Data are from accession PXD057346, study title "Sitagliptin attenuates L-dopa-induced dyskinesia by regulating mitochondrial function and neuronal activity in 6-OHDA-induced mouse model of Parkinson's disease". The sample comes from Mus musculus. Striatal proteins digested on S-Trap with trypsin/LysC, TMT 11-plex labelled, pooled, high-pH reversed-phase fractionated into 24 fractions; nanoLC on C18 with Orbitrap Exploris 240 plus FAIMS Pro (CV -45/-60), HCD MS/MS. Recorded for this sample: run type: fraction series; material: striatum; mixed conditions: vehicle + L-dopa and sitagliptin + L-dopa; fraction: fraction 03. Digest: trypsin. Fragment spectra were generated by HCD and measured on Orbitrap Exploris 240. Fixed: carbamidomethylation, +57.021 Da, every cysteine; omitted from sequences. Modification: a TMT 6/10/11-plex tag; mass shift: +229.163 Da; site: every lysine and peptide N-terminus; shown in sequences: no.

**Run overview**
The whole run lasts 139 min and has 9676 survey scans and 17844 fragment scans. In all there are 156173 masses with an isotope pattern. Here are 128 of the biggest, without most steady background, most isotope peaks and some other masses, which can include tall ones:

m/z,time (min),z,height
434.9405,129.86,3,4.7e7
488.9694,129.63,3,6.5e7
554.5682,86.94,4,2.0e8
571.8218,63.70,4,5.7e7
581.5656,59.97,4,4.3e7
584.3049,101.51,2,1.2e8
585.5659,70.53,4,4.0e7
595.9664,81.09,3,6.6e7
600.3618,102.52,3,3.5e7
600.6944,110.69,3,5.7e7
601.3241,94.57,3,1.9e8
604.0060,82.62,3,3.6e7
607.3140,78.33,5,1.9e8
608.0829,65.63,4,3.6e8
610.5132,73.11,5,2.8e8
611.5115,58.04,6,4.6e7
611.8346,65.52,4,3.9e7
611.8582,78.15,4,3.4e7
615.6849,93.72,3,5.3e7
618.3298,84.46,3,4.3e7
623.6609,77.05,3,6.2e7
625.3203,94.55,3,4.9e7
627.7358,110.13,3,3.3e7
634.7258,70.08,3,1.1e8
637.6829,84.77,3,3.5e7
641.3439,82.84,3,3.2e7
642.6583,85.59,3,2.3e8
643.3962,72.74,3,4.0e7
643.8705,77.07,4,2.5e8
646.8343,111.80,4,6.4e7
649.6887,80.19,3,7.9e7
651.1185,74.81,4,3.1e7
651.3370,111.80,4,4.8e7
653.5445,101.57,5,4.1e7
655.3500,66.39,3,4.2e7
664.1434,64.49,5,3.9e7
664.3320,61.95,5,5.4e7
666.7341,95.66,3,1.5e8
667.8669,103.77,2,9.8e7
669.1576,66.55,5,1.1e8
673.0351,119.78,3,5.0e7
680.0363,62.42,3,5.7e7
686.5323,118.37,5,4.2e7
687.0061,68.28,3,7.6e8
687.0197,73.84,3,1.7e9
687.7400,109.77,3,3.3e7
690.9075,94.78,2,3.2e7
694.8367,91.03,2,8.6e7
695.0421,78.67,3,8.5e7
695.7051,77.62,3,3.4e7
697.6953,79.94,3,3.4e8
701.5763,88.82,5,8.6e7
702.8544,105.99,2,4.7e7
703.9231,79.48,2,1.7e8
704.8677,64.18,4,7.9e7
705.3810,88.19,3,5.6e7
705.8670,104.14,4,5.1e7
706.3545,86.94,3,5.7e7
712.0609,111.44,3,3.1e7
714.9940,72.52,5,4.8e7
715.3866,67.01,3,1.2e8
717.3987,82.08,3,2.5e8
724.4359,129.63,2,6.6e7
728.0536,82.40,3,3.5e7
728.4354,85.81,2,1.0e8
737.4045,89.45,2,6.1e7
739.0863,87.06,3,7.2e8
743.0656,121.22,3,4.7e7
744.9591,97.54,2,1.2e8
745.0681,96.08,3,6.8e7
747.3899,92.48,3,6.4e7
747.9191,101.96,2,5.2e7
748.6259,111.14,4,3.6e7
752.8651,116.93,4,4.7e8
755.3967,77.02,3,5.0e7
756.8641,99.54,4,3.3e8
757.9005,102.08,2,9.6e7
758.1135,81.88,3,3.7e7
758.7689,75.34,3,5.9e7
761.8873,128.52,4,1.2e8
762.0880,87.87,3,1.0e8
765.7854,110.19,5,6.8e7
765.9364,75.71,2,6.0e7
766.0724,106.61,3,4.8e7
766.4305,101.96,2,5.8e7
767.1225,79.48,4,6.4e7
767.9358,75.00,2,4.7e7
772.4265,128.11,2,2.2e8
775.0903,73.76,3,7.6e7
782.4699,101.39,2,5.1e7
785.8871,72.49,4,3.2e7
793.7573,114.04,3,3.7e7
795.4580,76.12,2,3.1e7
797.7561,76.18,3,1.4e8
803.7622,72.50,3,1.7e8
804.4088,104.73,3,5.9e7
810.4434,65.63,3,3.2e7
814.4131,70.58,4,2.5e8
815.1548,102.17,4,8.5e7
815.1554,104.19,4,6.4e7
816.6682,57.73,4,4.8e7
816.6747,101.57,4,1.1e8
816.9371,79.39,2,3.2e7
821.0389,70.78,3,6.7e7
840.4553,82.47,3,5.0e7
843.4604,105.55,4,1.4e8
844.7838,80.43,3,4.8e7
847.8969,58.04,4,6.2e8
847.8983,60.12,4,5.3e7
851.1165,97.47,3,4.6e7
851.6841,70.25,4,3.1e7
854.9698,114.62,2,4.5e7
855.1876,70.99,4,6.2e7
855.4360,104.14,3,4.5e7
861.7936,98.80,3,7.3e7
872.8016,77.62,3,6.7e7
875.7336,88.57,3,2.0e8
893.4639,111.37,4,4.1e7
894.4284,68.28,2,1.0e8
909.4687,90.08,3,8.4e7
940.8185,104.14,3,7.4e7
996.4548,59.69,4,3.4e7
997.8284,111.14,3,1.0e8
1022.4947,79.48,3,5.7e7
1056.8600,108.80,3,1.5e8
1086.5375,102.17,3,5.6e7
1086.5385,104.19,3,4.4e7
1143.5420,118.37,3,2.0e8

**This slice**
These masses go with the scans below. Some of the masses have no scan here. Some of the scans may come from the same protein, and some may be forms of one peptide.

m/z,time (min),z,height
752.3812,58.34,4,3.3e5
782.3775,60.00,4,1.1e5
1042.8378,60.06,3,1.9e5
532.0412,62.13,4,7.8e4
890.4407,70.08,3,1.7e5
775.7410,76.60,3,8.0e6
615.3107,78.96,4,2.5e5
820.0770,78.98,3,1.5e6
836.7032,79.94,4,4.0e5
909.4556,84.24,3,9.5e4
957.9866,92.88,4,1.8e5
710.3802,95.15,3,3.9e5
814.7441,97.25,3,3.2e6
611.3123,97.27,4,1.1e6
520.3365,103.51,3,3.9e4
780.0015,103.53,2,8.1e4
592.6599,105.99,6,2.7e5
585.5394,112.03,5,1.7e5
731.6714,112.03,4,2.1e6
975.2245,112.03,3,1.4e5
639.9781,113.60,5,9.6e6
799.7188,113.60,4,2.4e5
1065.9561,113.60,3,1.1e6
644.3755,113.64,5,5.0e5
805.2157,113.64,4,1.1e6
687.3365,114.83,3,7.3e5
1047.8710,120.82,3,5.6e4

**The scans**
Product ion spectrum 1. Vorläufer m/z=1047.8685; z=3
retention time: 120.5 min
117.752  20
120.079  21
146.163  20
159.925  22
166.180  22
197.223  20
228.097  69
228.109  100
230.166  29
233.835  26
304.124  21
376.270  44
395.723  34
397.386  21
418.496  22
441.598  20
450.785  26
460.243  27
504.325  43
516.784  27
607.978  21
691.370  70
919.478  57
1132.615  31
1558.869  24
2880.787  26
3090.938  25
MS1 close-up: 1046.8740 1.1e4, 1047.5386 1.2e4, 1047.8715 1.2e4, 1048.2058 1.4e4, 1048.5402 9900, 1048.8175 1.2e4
Matches:
- SSTSVVELVM(+15.99)LLCSQEWQNSIQK picked at isotope +1	60%
- something else	40%
Assignments:
tag ion: 230.166
y1: 376.270
y2: 504.325
b5: 691.370
b7: 919.478
y7: 1132.615

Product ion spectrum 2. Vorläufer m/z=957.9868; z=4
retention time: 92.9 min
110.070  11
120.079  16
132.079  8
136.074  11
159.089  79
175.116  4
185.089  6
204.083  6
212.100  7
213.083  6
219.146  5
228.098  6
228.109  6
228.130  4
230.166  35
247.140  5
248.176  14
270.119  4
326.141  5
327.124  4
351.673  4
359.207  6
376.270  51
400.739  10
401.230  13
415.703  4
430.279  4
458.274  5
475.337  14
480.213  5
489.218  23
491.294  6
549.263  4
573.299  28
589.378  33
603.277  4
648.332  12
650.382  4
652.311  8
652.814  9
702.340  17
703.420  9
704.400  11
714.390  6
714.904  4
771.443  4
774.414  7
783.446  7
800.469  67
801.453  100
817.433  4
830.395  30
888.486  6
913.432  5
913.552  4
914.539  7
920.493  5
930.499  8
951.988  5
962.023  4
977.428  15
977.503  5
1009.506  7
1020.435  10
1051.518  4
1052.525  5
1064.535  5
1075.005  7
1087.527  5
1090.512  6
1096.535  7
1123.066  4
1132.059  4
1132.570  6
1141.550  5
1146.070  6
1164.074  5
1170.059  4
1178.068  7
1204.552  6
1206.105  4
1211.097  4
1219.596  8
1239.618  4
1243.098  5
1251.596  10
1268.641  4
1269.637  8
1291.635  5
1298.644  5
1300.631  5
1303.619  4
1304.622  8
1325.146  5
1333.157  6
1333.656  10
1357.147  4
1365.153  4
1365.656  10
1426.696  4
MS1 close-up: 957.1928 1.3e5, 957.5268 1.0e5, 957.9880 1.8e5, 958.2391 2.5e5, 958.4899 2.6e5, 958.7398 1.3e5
Matches:
- EVDEQM(+15.99)LNVQNKN(+0.98)SSYFVEWIPNNVK	65%
- EVDEQM(+15.99)LNVQNKNSSYFVEWIPN(+0.98)NVK	15%
- EVDEQM(+15.99)LNVQNKNSSYFVEWIPNNVK picked at isotope +1	10%
- EVDEQM(+15.99)LNVQN(+0.98)KNSSYFVEWIPNNVK	5%
Assignments for the leading candidate:
imm. F: 120.079
imm. Y: 136.074
imm. W: 159.089
PN internal: 212.100
FV-CO internal: 219.146
LN internal: 228.130
tag ion: 230.166
FV internal: 247.140
PNN internal: 326.141
b1: 359.207
y1: 376.270
y5++: 400.739
a2: 430.279
b2: 458.274
y2: 475.337
b3: 573.299
y3: 589.378
b4: 702.340
y4: 703.420
y5-NH3: 783.446
y5: 800.469
b5: 830.395
b6-CH4SO: 913.432
y6: 913.552
b12++: 951.988
b6: 977.428
b13++: 1009.506
b15-H2O++: 1087.527
b7: 1090.512
b15++: 1096.535
b16++: 1178.068
b8: 1204.552
b9-CH4SO: 1239.618
b17++: 1251.596
b9: 1303.619
b19-NH3++: 1357.147
b19++: 1365.656

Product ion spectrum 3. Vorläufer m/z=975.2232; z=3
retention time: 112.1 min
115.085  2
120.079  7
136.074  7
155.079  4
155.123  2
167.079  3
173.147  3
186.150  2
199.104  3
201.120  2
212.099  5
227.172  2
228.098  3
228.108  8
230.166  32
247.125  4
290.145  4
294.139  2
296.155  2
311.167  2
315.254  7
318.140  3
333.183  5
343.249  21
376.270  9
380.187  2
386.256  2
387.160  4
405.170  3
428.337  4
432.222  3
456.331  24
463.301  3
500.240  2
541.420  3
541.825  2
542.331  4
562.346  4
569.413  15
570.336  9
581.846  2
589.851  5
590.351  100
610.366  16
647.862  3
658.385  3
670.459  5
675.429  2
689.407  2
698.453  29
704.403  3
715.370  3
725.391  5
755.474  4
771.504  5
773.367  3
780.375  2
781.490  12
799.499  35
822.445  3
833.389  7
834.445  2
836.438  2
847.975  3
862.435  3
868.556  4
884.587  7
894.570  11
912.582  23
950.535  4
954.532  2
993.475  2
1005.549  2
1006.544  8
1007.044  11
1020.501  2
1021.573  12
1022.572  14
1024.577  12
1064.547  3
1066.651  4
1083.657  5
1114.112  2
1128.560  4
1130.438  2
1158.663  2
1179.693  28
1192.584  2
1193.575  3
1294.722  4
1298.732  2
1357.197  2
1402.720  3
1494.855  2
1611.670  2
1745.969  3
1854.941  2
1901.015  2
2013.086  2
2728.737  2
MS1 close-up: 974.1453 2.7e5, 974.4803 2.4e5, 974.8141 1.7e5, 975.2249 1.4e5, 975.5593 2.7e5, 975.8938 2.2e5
Matches:
- LLLETLPGYSLSLDPKDFSK	99%
Assignments:
imm. F: 120.079
imm. Y: 136.074
PG internal: 155.079
SL internal: 201.120
LL internal: 227.172
tag ion: 230.166
a1: 315.254
PGY internal: 318.140
b1: 343.249
y1: 376.270
PGYS internal: 405.170
a2: 428.337
b2: 456.331
y2: 463.301
a3: 541.420
y5++: 541.825
b3: 569.413
DPK internal: 570.336
y6++: 590.351
y3: 610.366
y7++: 647.862
a4: 670.459
b4: 698.453
y8++: 704.403
y4: 725.391
a5: 771.504
b5-H2O: 781.490
b5: 799.499
y11++: 847.975
a6: 884.587
b6-H2O: 894.570
b6: 912.582
y14++: 1006.544
y14++ isotope: 1007.044
b8: 1066.651
y6: 1179.693
y7: 1294.722
b10-H2O: 1298.732

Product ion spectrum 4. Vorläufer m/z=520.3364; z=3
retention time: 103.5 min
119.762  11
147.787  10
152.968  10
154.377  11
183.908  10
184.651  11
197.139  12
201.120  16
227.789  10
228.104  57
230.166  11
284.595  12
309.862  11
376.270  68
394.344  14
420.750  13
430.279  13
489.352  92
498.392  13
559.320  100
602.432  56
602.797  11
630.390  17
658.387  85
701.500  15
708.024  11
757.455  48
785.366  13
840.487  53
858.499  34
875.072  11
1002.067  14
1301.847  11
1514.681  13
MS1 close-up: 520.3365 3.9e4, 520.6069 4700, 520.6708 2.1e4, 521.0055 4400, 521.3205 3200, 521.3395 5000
Matches:
- LSEVVTVILK	99%
Assignments:
VT internal: 201.120
tag ion: 230.166
y1: 376.270
b2: 430.279
y2: 489.352
b3: 559.320
y3: 602.432
a4: 630.390
b4: 658.387
y4: 701.500
b5: 757.455
b6-H2O: 840.487
b6: 858.499

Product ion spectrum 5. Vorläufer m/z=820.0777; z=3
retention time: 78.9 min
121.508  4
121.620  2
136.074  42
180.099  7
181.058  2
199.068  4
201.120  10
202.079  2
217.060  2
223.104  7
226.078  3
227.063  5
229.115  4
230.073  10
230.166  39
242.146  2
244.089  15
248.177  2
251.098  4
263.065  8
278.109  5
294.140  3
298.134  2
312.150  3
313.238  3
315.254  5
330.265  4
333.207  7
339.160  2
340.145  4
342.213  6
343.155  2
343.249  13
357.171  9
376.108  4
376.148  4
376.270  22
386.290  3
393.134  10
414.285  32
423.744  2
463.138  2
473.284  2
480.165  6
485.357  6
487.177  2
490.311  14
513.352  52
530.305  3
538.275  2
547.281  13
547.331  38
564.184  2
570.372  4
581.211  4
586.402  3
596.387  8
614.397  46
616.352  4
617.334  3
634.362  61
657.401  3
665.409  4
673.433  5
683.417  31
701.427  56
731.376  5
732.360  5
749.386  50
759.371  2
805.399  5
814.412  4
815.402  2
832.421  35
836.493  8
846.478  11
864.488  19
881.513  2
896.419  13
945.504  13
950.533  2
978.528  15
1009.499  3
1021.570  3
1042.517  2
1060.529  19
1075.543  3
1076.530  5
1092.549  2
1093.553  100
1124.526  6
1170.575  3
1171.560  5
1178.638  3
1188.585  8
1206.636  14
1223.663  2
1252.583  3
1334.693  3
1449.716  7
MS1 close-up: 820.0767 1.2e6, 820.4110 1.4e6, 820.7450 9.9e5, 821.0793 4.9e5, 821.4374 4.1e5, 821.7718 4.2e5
Matches:
- LAVTSYNDIQDLM(+15.99)DSGNK	99%
Assignments:
imm. Y: 136.074
VT internal: 201.120
ND-CO internal: 202.079
SY-CO internal: 223.104
DI internal: 229.115
ND internal: 230.073
tag ion: 230.166
IQ internal: 242.146
QD internal: 244.089
SY internal: 251.098
M(+15.99)D internal: 263.065
YN internal: 278.109
a1: 315.254
NDI internal: 343.155
b1: 343.249
DIQ internal: 357.171
DLM(+15.99) internal: 376.148
y1: 376.270
a2: 386.290
YND internal: 393.134
b2: 414.285
y2-NH3: 473.284
SYND internal: 480.165
a3: 485.357
y2: 490.311
b3: 513.352
y3-NH3: 530.305
y3: 547.331
a4: 586.402
b4-H2O: 596.387
b4: 614.397
y4-H2O: 616.352
y4-NH3: 617.334
y4: 634.362
a5: 673.433
b5-H2O: 683.417
b5: 701.427
y5-H2O: 731.376
y5-NH3: 732.360
y5: 749.386
y6-CH4SO: 832.421
a6: 836.493
b6-H2O: 846.478
b6: 864.488
y6: 896.419
y7-CH4SO: 945.504
a7: 950.533
b7: 978.528
y7: 1009.499
y8-CH4SO: 1060.529
b8-H2O: 1075.543
b8-NH3: 1076.530
b8: 1093.553
y8: 1124.526
a9: 1178.638
y9-CH4SO: 1188.585
b9: 1206.636
y9: 1252.583
b10: 1334.693
b11: 1449.716

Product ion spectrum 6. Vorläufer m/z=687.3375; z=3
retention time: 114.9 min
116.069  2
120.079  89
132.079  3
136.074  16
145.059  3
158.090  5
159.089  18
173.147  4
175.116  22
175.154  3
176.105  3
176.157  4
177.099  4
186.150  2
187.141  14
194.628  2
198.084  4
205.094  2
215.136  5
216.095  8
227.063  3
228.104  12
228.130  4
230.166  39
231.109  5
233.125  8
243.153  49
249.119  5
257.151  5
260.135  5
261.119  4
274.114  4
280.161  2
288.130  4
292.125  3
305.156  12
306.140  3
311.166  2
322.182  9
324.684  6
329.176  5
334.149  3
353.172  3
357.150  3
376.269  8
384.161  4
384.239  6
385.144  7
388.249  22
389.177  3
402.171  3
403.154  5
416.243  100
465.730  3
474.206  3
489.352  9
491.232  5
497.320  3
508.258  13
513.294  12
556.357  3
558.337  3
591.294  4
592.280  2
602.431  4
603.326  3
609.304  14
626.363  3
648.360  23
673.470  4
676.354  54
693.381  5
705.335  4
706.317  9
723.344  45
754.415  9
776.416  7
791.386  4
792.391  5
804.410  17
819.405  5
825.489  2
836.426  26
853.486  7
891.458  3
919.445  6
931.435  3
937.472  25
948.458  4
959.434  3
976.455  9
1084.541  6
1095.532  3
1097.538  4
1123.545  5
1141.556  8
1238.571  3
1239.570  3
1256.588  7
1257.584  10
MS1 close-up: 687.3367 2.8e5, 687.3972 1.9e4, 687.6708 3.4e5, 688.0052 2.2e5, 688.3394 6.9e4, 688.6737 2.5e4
Matches:
- WPYQN(+0.98)GFTLNTWFR	99%
Assignments:
imm. F: 120.079
imm. Y: 136.074
y1-NH3: 158.090
imm. W: 159.089
y1: 175.116
GF-CO internal: 177.099
TL-CO internal: 187.141
NT-H2O internal: 198.084
GF internal: 205.094
TL internal: 215.136
NT internal: 216.095
LN internal: 228.130
tag ion: 230.166
FT-H2O internal: 231.109
PY-CO internal: 233.125
FT internal: 249.119
TW-CO internal: 260.135
PY internal: 261.119
TW internal: 288.130
YQ internal: 292.125
y4++: 305.156
GFT internal: 306.140
TLN-H2O internal: 311.166
y2: 322.182
TLN internal: 329.176
WF internal: 334.149
y5-H2O++: 353.172
NTW-H2O internal: 384.161
a1: 388.249
PYQ internal: 389.177
NTW internal: 402.171
b1: 416.243
y3-NH3: 491.232
y3: 508.258
b2: 513.294
y4-H2O: 591.294
y4-NH3: 592.280
y4: 609.304
a3: 648.360
b3: 676.354
y5-H2O: 705.335
y5-NH3: 706.317
y5: 723.344
a4: 776.416
b4: 804.410
y6-NH3: 819.405
y6: 836.426
y7: 937.472
a6: 948.458
b6-NH3: 959.434
b6: 976.455
y8: 1084.541
y9: 1141.556
y10-H2O: 1238.571
y10-NH3: 1239.570
y10: 1256.588
y10 isotope: 1257.584

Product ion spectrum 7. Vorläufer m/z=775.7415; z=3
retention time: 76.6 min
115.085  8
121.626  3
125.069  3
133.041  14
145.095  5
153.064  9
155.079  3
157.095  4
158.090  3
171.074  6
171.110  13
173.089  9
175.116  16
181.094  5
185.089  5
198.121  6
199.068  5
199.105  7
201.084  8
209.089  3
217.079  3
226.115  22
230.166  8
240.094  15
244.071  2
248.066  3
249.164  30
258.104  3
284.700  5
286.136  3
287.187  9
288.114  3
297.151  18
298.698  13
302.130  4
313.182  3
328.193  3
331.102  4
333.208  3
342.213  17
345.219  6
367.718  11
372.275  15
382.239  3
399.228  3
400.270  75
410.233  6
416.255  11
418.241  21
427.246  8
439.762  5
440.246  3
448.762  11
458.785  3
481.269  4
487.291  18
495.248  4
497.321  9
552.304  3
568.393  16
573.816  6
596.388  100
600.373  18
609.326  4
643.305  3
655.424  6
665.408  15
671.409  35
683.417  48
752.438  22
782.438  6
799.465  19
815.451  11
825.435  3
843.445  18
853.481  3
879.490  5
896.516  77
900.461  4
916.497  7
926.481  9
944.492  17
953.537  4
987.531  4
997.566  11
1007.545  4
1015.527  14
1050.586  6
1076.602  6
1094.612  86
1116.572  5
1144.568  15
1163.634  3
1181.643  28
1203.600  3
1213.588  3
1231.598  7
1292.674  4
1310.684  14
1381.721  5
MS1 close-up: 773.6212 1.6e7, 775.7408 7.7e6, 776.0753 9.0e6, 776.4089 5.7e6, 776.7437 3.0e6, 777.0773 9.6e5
Matches:
- GLPVSCTAESPTPQALAAGIR	99%
Assignments:
imm. C(cam): 133.041
TA-CO internal: 145.095
TA-H2O internal: 155.079
SP-CO internal: 157.095
y1-NH3: 158.090
GI internal: 171.110
TA internal: 173.089
y1: 175.116
PT-H2O internal: 181.094
SP internal: 185.089
PQ-CO internal: 198.121
ES-H2O internal: 199.068
PT internal: 199.105
AE internal: 201.084
ES internal: 217.079
PQ internal: 226.115
tag ion: 230.166
SC internal: 248.066
SPT internal: 286.136
b1: 287.187
AES internal: 288.114
PQA internal: 297.151
TAE internal: 302.130
QAL internal: 313.182
y3-NH3: 328.193
y3: 345.219
a2: 372.275
y4-NH3: 399.228
b2: 400.270
PQAL internal: 410.233
y4: 416.255
y9-NH3++: 440.246
y9++: 448.762
PQALA internal: 481.269
y5: 487.291
PTPQA internal: 495.248
b3: 497.321
PQALAA internal: 552.304
a4: 568.393
b4: 596.388
y6: 600.373
a5: 655.424
b5-H2O: 665.408
y7: 671.409
b5: 683.417
y8-NH3: 782.438
y8: 799.465
a6: 815.451
b6-H2O: 825.435
b6: 843.445
y9-NH3: 879.490
y9: 896.516
a7: 916.497
b7-H2O: 926.481
b7: 944.492
a8: 987.531
y10: 997.566
b8: 1015.527
y11-H2O: 1076.602
y11: 1094.612
a9: 1116.572
b9: 1144.568
y12-H2O: 1163.634
y12: 1181.643
a10: 1203.600
b10-H2O: 1213.588
b10: 1231.598
y13-H2O: 1292.674
y13: 1310.684
y14: 1381.721

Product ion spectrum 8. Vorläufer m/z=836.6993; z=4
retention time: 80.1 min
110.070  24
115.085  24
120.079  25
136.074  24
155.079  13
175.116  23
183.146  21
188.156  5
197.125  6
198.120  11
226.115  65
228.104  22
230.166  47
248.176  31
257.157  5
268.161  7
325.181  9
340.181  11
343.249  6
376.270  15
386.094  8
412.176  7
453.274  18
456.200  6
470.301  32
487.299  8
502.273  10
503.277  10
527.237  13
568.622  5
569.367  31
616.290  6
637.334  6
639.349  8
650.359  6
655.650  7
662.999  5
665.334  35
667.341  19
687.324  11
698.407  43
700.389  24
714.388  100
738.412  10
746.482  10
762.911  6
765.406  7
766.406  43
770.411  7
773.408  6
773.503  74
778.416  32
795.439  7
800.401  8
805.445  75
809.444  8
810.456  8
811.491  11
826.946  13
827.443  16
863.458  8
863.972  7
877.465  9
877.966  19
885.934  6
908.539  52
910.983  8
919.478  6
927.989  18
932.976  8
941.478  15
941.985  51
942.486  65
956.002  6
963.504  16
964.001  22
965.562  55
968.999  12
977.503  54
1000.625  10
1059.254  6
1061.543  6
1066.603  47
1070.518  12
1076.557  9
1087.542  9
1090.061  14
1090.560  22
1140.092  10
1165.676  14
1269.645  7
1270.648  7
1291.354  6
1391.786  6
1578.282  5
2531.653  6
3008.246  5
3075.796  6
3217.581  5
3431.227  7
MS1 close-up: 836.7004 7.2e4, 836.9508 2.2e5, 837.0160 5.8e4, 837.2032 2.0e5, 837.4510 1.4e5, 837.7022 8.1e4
Matches:
- GAGSYIYEKPQTEAPQVTGPIEVPVVR	99%
Assignments:
imm. Y: 136.074
y1: 175.116
tag ion: 230.166
y2-NH3: 257.157
GPI internal: 268.161
PQV internal: 325.181
PIE internal: 340.181
y4-NH3: 453.274
PQTE internal: 456.200
y4: 470.301
b4: 502.273
SYIY internal: 527.237
y5: 569.367
YEK internal: 650.359
b5: 665.334
y6: 698.407
b9++: 714.388
b10++: 762.911
b6: 778.416
y7: 811.491
b11++: 826.946
b11++ isotope: 827.443
b12++: 877.465
y8: 908.539
b13-H2O++: 932.976
b7: 941.478
b13++: 941.985
b13++ isotope: 942.486
y9: 965.562
b14-NH3++: 968.999
b14++: 977.503
y10: 1066.603
b8: 1070.518
b16++: 1090.061
b16++ isotope: 1090.560
y11: 1165.676

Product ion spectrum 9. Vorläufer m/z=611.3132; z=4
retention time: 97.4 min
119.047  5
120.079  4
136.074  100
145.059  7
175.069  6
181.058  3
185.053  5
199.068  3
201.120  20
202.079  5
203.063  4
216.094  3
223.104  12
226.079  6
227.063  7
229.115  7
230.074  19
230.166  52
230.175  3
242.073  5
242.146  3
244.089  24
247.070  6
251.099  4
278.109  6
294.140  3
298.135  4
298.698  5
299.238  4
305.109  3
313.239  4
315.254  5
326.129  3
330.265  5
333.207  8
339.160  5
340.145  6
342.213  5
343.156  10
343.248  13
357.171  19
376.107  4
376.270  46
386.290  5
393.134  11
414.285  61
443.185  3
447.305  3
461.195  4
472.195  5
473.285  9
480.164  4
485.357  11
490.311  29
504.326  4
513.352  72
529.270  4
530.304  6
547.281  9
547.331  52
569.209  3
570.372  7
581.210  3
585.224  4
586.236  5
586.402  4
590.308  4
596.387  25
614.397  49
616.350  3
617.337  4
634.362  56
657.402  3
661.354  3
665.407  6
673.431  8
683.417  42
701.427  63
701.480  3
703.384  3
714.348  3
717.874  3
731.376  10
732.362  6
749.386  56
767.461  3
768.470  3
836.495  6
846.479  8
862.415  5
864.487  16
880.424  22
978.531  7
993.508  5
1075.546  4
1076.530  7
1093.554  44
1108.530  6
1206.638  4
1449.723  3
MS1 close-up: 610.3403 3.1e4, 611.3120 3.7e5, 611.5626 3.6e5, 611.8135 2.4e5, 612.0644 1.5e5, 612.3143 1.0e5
Relative to scan 5, the neutral mass is about 15.99 Da lighter. The peaks in common include scan 5's b8, b9, b11, y1, y2, y3, y4 and y5. Shifted by that mass: scan 5's y6 to 880.424, y7 to 993.508, y8 to 1108.530.
Matches:
- LAVTSYNDIQDLMDSGNK	99%
Assignments:
imm. Y: 136.074
SG internal: 145.059
DS-CO internal: 175.069
DS-H2O internal: 185.053
VT internal: 201.120
ND-CO internal: 202.079
DS internal: 203.063
QD-CO internal: 216.094
SY-CO internal: 223.104
DI internal: 229.115
ND internal: 230.074
tag ion: 230.166
IQ internal: 242.146
QD internal: 244.089
MD internal: 247.070
SY internal: 251.099
YN internal: 278.109
a1: 315.254
NDI internal: 343.156
b1: 343.248
DIQ internal: 357.171
y1: 376.270
a2: 386.290
YND internal: 393.134
b2: 414.285
DIQD internal: 472.195
y2-NH3: 473.285
SYND internal: 480.164
a3: 485.357
y2: 490.311
b3: 513.352
y3-NH3: 530.304
y3: 547.331
a4: 586.402
b4-H2O: 596.387
b4: 614.397
y4-H2O: 616.350
y4-NH3: 617.337
y4: 634.362
a5: 673.431
b5-H2O: 683.417
b5: 701.427
y5-H2O: 731.376
y5-NH3: 732.362
y5: 749.386
a6: 836.495
b6-H2O: 846.479
y6-H2O: 862.415
b6: 864.487
y6: 880.424
b7: 978.531
y7: 993.508
b8-H2O: 1075.546
b8-NH3: 1076.530
b8: 1093.554
y8: 1108.530
b9: 1206.638
b11: 1449.723

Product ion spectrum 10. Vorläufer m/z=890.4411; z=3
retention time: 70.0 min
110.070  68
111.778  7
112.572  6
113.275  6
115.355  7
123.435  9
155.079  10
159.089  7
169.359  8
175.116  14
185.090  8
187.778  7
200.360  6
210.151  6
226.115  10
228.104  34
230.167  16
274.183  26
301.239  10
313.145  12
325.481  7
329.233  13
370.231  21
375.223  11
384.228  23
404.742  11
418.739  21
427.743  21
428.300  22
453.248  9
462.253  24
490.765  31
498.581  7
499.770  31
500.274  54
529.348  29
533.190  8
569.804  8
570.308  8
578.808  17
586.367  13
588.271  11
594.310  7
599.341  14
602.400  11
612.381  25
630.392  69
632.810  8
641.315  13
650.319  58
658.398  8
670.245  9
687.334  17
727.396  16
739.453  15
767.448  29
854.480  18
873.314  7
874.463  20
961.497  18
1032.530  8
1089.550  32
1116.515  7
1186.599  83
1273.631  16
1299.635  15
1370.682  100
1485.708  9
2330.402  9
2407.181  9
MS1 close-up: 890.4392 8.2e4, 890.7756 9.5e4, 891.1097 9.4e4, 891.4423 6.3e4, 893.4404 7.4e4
Matches:
- VVTTHSSGWDPSPGASFQVPEVR	99%
Assignments:
imm. H: 110.070
PG internal: 155.079
imm. W: 159.089
y1: 175.116
PS internal: 185.090
PGA internal: 226.115
tag ion: 230.167
y2: 274.183
a1: 301.239
SPGA internal: 313.145
b1: 329.233
b5-H2O++: 375.223
b5++: 384.228
b6-H2O++: 418.739
b6++: 427.743
b2: 428.300
b7-H2O++: 462.253
b8-H2O++: 490.765
b8++: 499.770
y4: 500.274
b3: 529.348
PGASFQ internal: 588.271
y5: 599.341
a4: 602.400
b4-H2O: 612.381
b4: 630.392
b10-H2O++: 641.315
b10++: 650.319
y6: 727.396
a5: 739.453
b5: 767.448
b6: 854.480
y7: 874.463
y8: 961.497
y9: 1032.530
y10: 1089.550
y11: 1186.599
y12: 1273.631
b10: 1299.635
y13: 1370.682
y14: 1485.708

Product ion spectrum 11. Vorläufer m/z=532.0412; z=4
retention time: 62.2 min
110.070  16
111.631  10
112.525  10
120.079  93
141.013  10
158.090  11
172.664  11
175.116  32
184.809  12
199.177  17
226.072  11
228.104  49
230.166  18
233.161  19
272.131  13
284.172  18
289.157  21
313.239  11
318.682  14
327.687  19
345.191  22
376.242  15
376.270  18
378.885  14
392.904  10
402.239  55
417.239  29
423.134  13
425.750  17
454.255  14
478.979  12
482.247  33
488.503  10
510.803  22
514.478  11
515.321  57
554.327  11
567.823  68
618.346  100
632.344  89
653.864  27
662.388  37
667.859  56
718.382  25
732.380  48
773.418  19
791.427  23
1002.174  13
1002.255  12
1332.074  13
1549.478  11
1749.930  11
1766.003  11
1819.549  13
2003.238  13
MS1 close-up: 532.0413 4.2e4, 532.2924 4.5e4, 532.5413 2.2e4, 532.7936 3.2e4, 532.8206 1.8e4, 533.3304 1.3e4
Matches:
- DHIVRVANEAEFILNR	99%
Assignments:
imm. H: 110.070
imm. F: 120.079
y1-NH3: 158.090
y1: 175.116
tag ion: 230.166
y2-NH3: 272.131
b5+++: 284.172
y2: 289.157
b1: 345.191
b8+++: 378.885
y3: 402.239
b5-NH3++: 417.239
b5++: 425.750
a2: 454.255
b2: 482.247
b7++: 510.803
y4: 515.321
b8++: 567.823
b9++: 632.344
y5: 662.388
b10++: 667.859
b11++: 732.380
y6-H2O: 773.418
y6: 791.427

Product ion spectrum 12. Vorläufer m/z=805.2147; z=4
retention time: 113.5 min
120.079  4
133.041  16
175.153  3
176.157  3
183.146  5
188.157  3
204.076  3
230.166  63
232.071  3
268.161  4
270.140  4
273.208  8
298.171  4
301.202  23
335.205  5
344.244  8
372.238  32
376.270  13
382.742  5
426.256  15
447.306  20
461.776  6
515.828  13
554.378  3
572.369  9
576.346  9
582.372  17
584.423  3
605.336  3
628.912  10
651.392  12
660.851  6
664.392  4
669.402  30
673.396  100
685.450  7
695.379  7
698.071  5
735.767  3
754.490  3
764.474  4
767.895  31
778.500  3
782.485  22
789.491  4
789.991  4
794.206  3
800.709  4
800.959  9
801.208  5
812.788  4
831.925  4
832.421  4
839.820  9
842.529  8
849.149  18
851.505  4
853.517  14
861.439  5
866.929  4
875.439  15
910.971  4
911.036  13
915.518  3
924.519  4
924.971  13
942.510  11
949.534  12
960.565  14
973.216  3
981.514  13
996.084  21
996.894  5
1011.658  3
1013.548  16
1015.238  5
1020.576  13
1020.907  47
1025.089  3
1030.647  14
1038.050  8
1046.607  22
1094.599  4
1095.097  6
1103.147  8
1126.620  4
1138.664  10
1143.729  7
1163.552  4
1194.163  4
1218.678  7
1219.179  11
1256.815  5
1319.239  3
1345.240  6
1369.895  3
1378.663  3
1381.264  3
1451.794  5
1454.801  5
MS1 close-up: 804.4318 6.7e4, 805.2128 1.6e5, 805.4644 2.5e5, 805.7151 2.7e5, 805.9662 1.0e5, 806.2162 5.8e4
Matches:
- AAPLSLCALTAVDQSVLLLKPEAK, carrying a sodium ion in place of a proton (+21.982 Da) at an undetermined site	90%
Assignments:
imm. C(cam): 133.041
CA-CO internal: 204.076
tag ion: 230.166
CA internal: 232.071
a1: 273.208
PLS internal: 298.171
b1: 301.202
a2: 344.244
b2: 372.238
y1: 376.270
y2: 447.306
y5++: 515.828
a4: 554.378
y6++: 572.369
y3: 576.346
b4: 582.372
LLK internal: 584.423
y7++: 628.912
b5-H2O: 651.392
y14+++: 664.392
b5: 669.402
y4: 673.396
y8++: 685.450
y15+++: 698.071
y16+++: 735.767
a6: 754.490
b6-H2O: 764.474
y10++: 778.500
b6: 782.485
p-H2O++++: 800.709
p-NH3++++: 800.959
p-NH3++++ isotope: 801.208
y18+++: 812.788
y11++: 842.529
y12++: 911.036
b7: 942.510
y22+++: 949.534
y13++: 960.565
y23+++: 973.216
y14++: 996.084
b8: 1013.548
y5: 1030.647
y15++: 1046.607
y16++: 1103.147
b9: 1126.620
y17++: 1138.664
y6: 1143.729
y18++: 1218.678
y18++ isotope: 1219.179
y7: 1256.815
y8: 1369.895

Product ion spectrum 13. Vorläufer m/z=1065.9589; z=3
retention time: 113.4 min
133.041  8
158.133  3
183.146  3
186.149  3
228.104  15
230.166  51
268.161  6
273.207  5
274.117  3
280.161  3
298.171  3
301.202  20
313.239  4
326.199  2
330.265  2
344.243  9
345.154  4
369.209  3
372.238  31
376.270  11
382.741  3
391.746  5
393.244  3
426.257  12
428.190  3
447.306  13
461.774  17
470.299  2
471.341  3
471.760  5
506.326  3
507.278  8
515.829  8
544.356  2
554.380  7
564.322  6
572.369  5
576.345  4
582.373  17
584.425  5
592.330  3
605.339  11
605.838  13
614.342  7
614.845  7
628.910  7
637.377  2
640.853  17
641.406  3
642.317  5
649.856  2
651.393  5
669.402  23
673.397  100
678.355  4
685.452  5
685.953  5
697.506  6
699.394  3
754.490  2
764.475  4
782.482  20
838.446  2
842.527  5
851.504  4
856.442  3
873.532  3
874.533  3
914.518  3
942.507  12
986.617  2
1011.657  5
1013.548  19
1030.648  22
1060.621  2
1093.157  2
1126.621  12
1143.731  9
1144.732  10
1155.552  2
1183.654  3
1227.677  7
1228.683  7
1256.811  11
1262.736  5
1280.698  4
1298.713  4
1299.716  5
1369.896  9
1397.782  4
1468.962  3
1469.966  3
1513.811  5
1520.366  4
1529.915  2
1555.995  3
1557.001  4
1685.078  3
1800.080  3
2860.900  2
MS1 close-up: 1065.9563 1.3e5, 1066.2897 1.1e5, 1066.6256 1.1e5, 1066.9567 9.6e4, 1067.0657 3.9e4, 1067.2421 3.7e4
Compared with scan 12, this peptide measures about 21.97 Da lighter. Shared peaks include that scan's y5++, y6, y6++, y7, y7++, y8, y8++ and y11++.
Matches:
- AAPLSLCALTAVDQSVLLLKPEAK	99%
Assignments:
imm. C(cam): 133.041
tag ion: 230.166
a1: 273.207
LC internal: 274.117
y3-NH3++: 280.161
PLS internal: 298.171
b1: 301.202
a2: 344.243
LCA internal: 345.154
APLS internal: 369.209
b2: 372.238
y1: 376.270
y2: 447.306
LK internal: 471.341
y5++: 515.829
a4: 554.380
y6++: 572.369
y3: 576.345
b4: 582.373
LLK internal: 584.425
y7++: 628.910
a5: 641.406
PLSLCA internal: 642.317
b5-H2O: 651.393
b5: 669.402
y4: 673.397
y8++: 685.452
y8++ isotope: 685.953
LLLK internal: 697.506
a6: 754.490
b6-H2O: 764.475
b6: 782.482
y11++: 842.527
a7: 914.518
b7: 942.507
b8: 1013.548
y5: 1030.648
b9: 1126.621
y6: 1143.731
y6 isotope: 1144.732
b10: 1227.677
b10 isotope: 1228.683
y7: 1256.811
b11-H2O: 1280.698
b11: 1298.713
b11 isotope: 1299.716
y8: 1369.896
b12: 1397.782
y9: 1468.962
y9 isotope: 1469.966
y10: 1555.995
y10 isotope: 1557.001

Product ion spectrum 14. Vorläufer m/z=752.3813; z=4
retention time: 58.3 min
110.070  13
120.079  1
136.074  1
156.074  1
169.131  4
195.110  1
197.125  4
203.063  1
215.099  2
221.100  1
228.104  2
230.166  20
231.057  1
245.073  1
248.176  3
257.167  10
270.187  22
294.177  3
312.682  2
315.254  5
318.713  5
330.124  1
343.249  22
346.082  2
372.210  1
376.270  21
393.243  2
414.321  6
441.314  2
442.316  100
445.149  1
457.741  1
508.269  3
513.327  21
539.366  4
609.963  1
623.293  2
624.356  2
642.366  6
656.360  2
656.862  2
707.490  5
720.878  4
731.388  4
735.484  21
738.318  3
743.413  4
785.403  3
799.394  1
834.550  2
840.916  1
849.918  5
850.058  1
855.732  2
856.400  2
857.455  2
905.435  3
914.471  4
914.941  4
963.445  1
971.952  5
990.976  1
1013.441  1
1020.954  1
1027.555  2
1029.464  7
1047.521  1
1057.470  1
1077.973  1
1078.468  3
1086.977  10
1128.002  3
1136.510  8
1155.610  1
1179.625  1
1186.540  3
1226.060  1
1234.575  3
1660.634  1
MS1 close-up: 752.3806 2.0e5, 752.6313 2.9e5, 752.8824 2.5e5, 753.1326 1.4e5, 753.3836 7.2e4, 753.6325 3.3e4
Matches:
- LVPPVVDDDEEEERQIGNTEHK	99%
Assignments:
imm. H: 110.070
VP-CO internal: 169.131
PP internal: 195.110
VP internal: 197.125
DD-CO internal: 203.063
VD internal: 215.099
tag ion: 230.166
DD internal: 231.057
DE internal: 245.073
y2++: 257.167
VPP internal: 294.177
y3-H2O++: 312.682
a1: 315.254
VDD internal: 330.124
b1: 343.249
DDD internal: 346.082
y4++: 372.210
y1: 376.270
VPPV internal: 393.243
a2: 414.321
b2: 442.316
VDDD internal: 445.149
y6++: 457.741
PPVVD internal: 508.269
y2: 513.327
b3: 539.366
y13+++: 609.963
PPVVDD internal: 623.293
y3-H2O: 624.356
y3: 642.366
y9++: 656.360
y9++ isotope: 656.862
a5: 707.490
y10++: 720.878
b5: 735.484
y4: 743.413
y11++: 785.403
b6: 834.550
y12-H2O++: 840.916
y12++: 849.918
y20+++: 855.732
y5: 857.455
y13-H2O++: 905.435
y6: 914.471
y14-NH3++: 963.445
y14++: 971.952
y15-NH3++: 1020.954
y7: 1027.555
y15++: 1029.464
y16-H2O++: 1077.973
y16-NH3++: 1078.468
y16++: 1086.977
y17-NH3++: 1128.002
y17++: 1136.510
y8: 1155.610
b9: 1179.625
y19-NH3++: 1226.060
y19++: 1234.575

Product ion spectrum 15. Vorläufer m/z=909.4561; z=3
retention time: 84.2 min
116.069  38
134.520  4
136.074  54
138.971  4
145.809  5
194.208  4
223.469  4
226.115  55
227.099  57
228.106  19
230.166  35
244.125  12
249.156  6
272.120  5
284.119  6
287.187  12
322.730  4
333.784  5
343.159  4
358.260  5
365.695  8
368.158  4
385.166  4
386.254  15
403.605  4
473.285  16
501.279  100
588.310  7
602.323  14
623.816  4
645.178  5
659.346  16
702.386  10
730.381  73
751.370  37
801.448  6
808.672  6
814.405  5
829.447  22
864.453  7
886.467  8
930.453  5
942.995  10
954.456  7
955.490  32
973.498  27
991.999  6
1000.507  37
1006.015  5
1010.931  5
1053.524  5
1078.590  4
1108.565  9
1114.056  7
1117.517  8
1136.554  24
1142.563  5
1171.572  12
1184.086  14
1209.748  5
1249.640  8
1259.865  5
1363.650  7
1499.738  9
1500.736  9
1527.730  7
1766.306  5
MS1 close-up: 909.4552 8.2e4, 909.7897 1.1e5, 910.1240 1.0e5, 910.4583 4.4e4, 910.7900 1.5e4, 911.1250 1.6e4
Matches:
- GVN(+0.98)TGAVGSYIYDKDPEGTVQP	99%
Assignments:
y1: 116.069
imm. Y: 136.074
y2-H2O: 226.115
y2-NH3: 227.099
tag ion: 230.166
y2: 244.125
PEG internal: 284.119
b1: 287.187
a2: 358.260
PEGT internal: 385.166
b2: 386.254
a3: 473.285
b3: 501.279
DKD internal: 588.310
b4: 602.323
b5: 659.346
a6: 702.386
b6: 730.381
YDKD internal: 751.370
a7: 801.448
b7: 829.447
b8: 886.467
b14++: 942.995
b9-H2O: 955.490
b9: 973.498
b15-NH3++: 991.999
b15++: 1000.507
a10: 1108.565
b10: 1136.554
b11: 1249.640
a13: 1499.738
a13 isotope: 1500.736
b13: 1527.730

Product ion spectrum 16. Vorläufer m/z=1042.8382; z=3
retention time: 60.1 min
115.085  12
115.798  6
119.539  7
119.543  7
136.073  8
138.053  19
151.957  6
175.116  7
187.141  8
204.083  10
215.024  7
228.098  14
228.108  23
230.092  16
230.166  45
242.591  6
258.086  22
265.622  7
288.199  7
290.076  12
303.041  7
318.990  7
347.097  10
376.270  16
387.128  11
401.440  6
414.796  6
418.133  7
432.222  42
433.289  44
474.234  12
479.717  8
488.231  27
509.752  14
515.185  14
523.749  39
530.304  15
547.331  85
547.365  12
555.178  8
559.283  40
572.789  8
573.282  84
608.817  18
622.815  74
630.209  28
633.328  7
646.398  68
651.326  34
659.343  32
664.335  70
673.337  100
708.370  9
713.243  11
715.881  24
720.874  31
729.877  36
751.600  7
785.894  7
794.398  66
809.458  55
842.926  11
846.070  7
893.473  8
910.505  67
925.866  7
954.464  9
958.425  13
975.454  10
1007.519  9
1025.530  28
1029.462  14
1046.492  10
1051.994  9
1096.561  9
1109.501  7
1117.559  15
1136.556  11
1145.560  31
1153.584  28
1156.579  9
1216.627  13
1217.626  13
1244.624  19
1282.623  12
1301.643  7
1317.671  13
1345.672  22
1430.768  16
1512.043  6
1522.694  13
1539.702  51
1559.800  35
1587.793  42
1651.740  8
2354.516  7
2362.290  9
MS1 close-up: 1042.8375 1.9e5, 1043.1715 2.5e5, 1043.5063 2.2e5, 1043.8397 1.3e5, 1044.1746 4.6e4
Matches:
- SDSRGGGEAVVTLEPCEGADTYVNGK	99%
Assignments:
imm. Y: 136.073
PC-CO internal: 230.092
tag ion: 230.166
PC internal: 258.086
CE internal: 290.076
CEG internal: 347.097
y1: 376.270
EPC internal: 387.128
CEGA internal: 418.133
b2: 432.222
y2: 433.289
b8-NH3++: 479.717
b8++: 488.231
PCEGA internal: 515.185
b9++: 523.749
y3-NH3: 530.304
y3: 547.331
b10++: 573.282
b11++: 622.815
PCEGAD internal: 630.209
y4: 646.398
b12-H2O++: 664.335
b12++: 673.337
b13-H2O++: 720.874
b13++: 729.877
b14-NH3++: 785.894
b14++: 794.398
y5: 809.458
b15++: 842.926
y6-NH3: 893.473
y6: 910.505
b8-NH3: 958.425
b8: 975.454
y7-H2O: 1007.519
y7: 1025.530
b9-NH3: 1029.462
b9: 1046.492
y8: 1096.561
a10: 1117.559
y9-NH3: 1136.556
b10: 1145.560
y9: 1153.584
a11: 1216.627
a11 isotope: 1217.626
b11: 1244.624
y10: 1282.623
a12: 1317.671
b12: 1345.672
y12: 1539.702
a14: 1559.800
b14: 1587.793

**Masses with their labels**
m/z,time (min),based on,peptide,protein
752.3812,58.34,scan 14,LVPPVVDDDEEEERQIGNTEHK,Pds5b
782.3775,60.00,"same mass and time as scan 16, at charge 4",SDSRGGGEAVVTLEPCEGADTYVNGK,Kif1a
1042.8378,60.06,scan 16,SDSRGGGEAVVTLEPCEGADTYVNGK,Kif1a
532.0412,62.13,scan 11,DHIVRVANEAEFILNR,Nbea
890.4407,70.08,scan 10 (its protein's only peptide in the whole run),VVTTHSSGWDPSPGASFQVPEVR,Map6d1 (rests on one peptide)
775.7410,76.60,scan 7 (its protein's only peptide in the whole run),GLPVSCTAESPTPQALAAGIR,Uros (rests on one peptide)
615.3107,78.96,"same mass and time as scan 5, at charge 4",LAVTSYNDIQDLM(+15.99)DSGNK,Kif1a
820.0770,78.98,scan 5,LAVTSYNDIQDLM(+15.99)DSGNK,Kif1a
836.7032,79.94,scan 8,GAGSYIYEKPQTEAPQVTGPIEVPVVR,Crip2
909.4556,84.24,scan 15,GVN(+0.98)TGAVGSYIYDKDPEGTVQP,Crip2
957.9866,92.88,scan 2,EVDEQM(+15.99)LNVQNKN(+0.98)SSYFVEWIPNNVK (modification uncertain),Tubb4b (or a close relative)
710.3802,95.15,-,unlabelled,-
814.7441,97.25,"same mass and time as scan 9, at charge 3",LAVTSYNDIQDLMDSGNK,Kif1a
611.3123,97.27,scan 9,LAVTSYNDIQDLMDSGNK,Kif1a
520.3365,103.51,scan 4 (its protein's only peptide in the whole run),LSEVVTVILK,Tbcd (rests on one peptide)
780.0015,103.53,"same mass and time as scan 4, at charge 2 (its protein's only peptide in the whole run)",LSEVVTVILK,Tbcd (rests on one peptide)
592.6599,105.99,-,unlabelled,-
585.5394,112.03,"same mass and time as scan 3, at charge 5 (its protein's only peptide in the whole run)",LLLETLPGYSLSLDPKDFSK,Trappc9 (rests on one peptide)
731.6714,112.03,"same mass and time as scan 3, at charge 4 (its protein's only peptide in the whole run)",LLLETLPGYSLSLDPKDFSK,Trappc9 (rests on one peptide)
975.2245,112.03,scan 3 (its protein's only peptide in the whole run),LLLETLPGYSLSLDPKDFSK,Trappc9 (rests on one peptide)
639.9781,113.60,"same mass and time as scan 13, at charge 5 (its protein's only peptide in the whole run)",AAPLSLCALTAVDQSVLLLKPEAK,Pzp (rests on one peptide)
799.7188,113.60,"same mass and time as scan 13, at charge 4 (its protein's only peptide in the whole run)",AAPLSLCALTAVDQSVLLLKPEAK,Pzp (rests on one peptide)
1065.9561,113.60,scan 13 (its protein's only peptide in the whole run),AAPLSLCALTAVDQSVLLLKPEAK,Pzp (rests on one peptide)
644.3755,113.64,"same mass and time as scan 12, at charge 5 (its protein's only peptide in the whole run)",AAPLSLCALTAVDQSVLLLKPEAK with a sodium ion in place of a proton (+21.982 Da); the site is not settled,Pzp (rests on one peptide)
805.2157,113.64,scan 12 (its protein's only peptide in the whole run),AAPLSLCALTAVDQSVLLLKPEAK with a sodium ion in place of a proton (+21.982 Da) (unlocalised),Pzp (rests on one peptide)
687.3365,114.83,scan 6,WPYQN(+0.98)GFTLNTWFR,Nbea
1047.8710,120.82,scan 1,SSTSVVELVM(+15.99)LLCSQEWQNSIQK picked at isotope +1 (uncertain),"Nbea, if the peptide is right"

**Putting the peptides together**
- Scans 5, 9 and 16: 2 peptides of Kinesin-like protein KIF1A (Kif1a, P33173). These scans cover residues 184-201 and 545-570 of its 1695 residues.
- Scans 6 and 11: 2 peptides of Neurobeachin (Nbea, Q9EPN1). These scans cover residues 241-254 and 1966-1981 of its 2936 residues. Scan 1 may belong here too.
- Scans 8 and 15: 2 peptides of Cysteine-rich protein 2 (Crip2, Q9DCT8). These scans cover residues 71-97 and 187-208 of its 208 residues.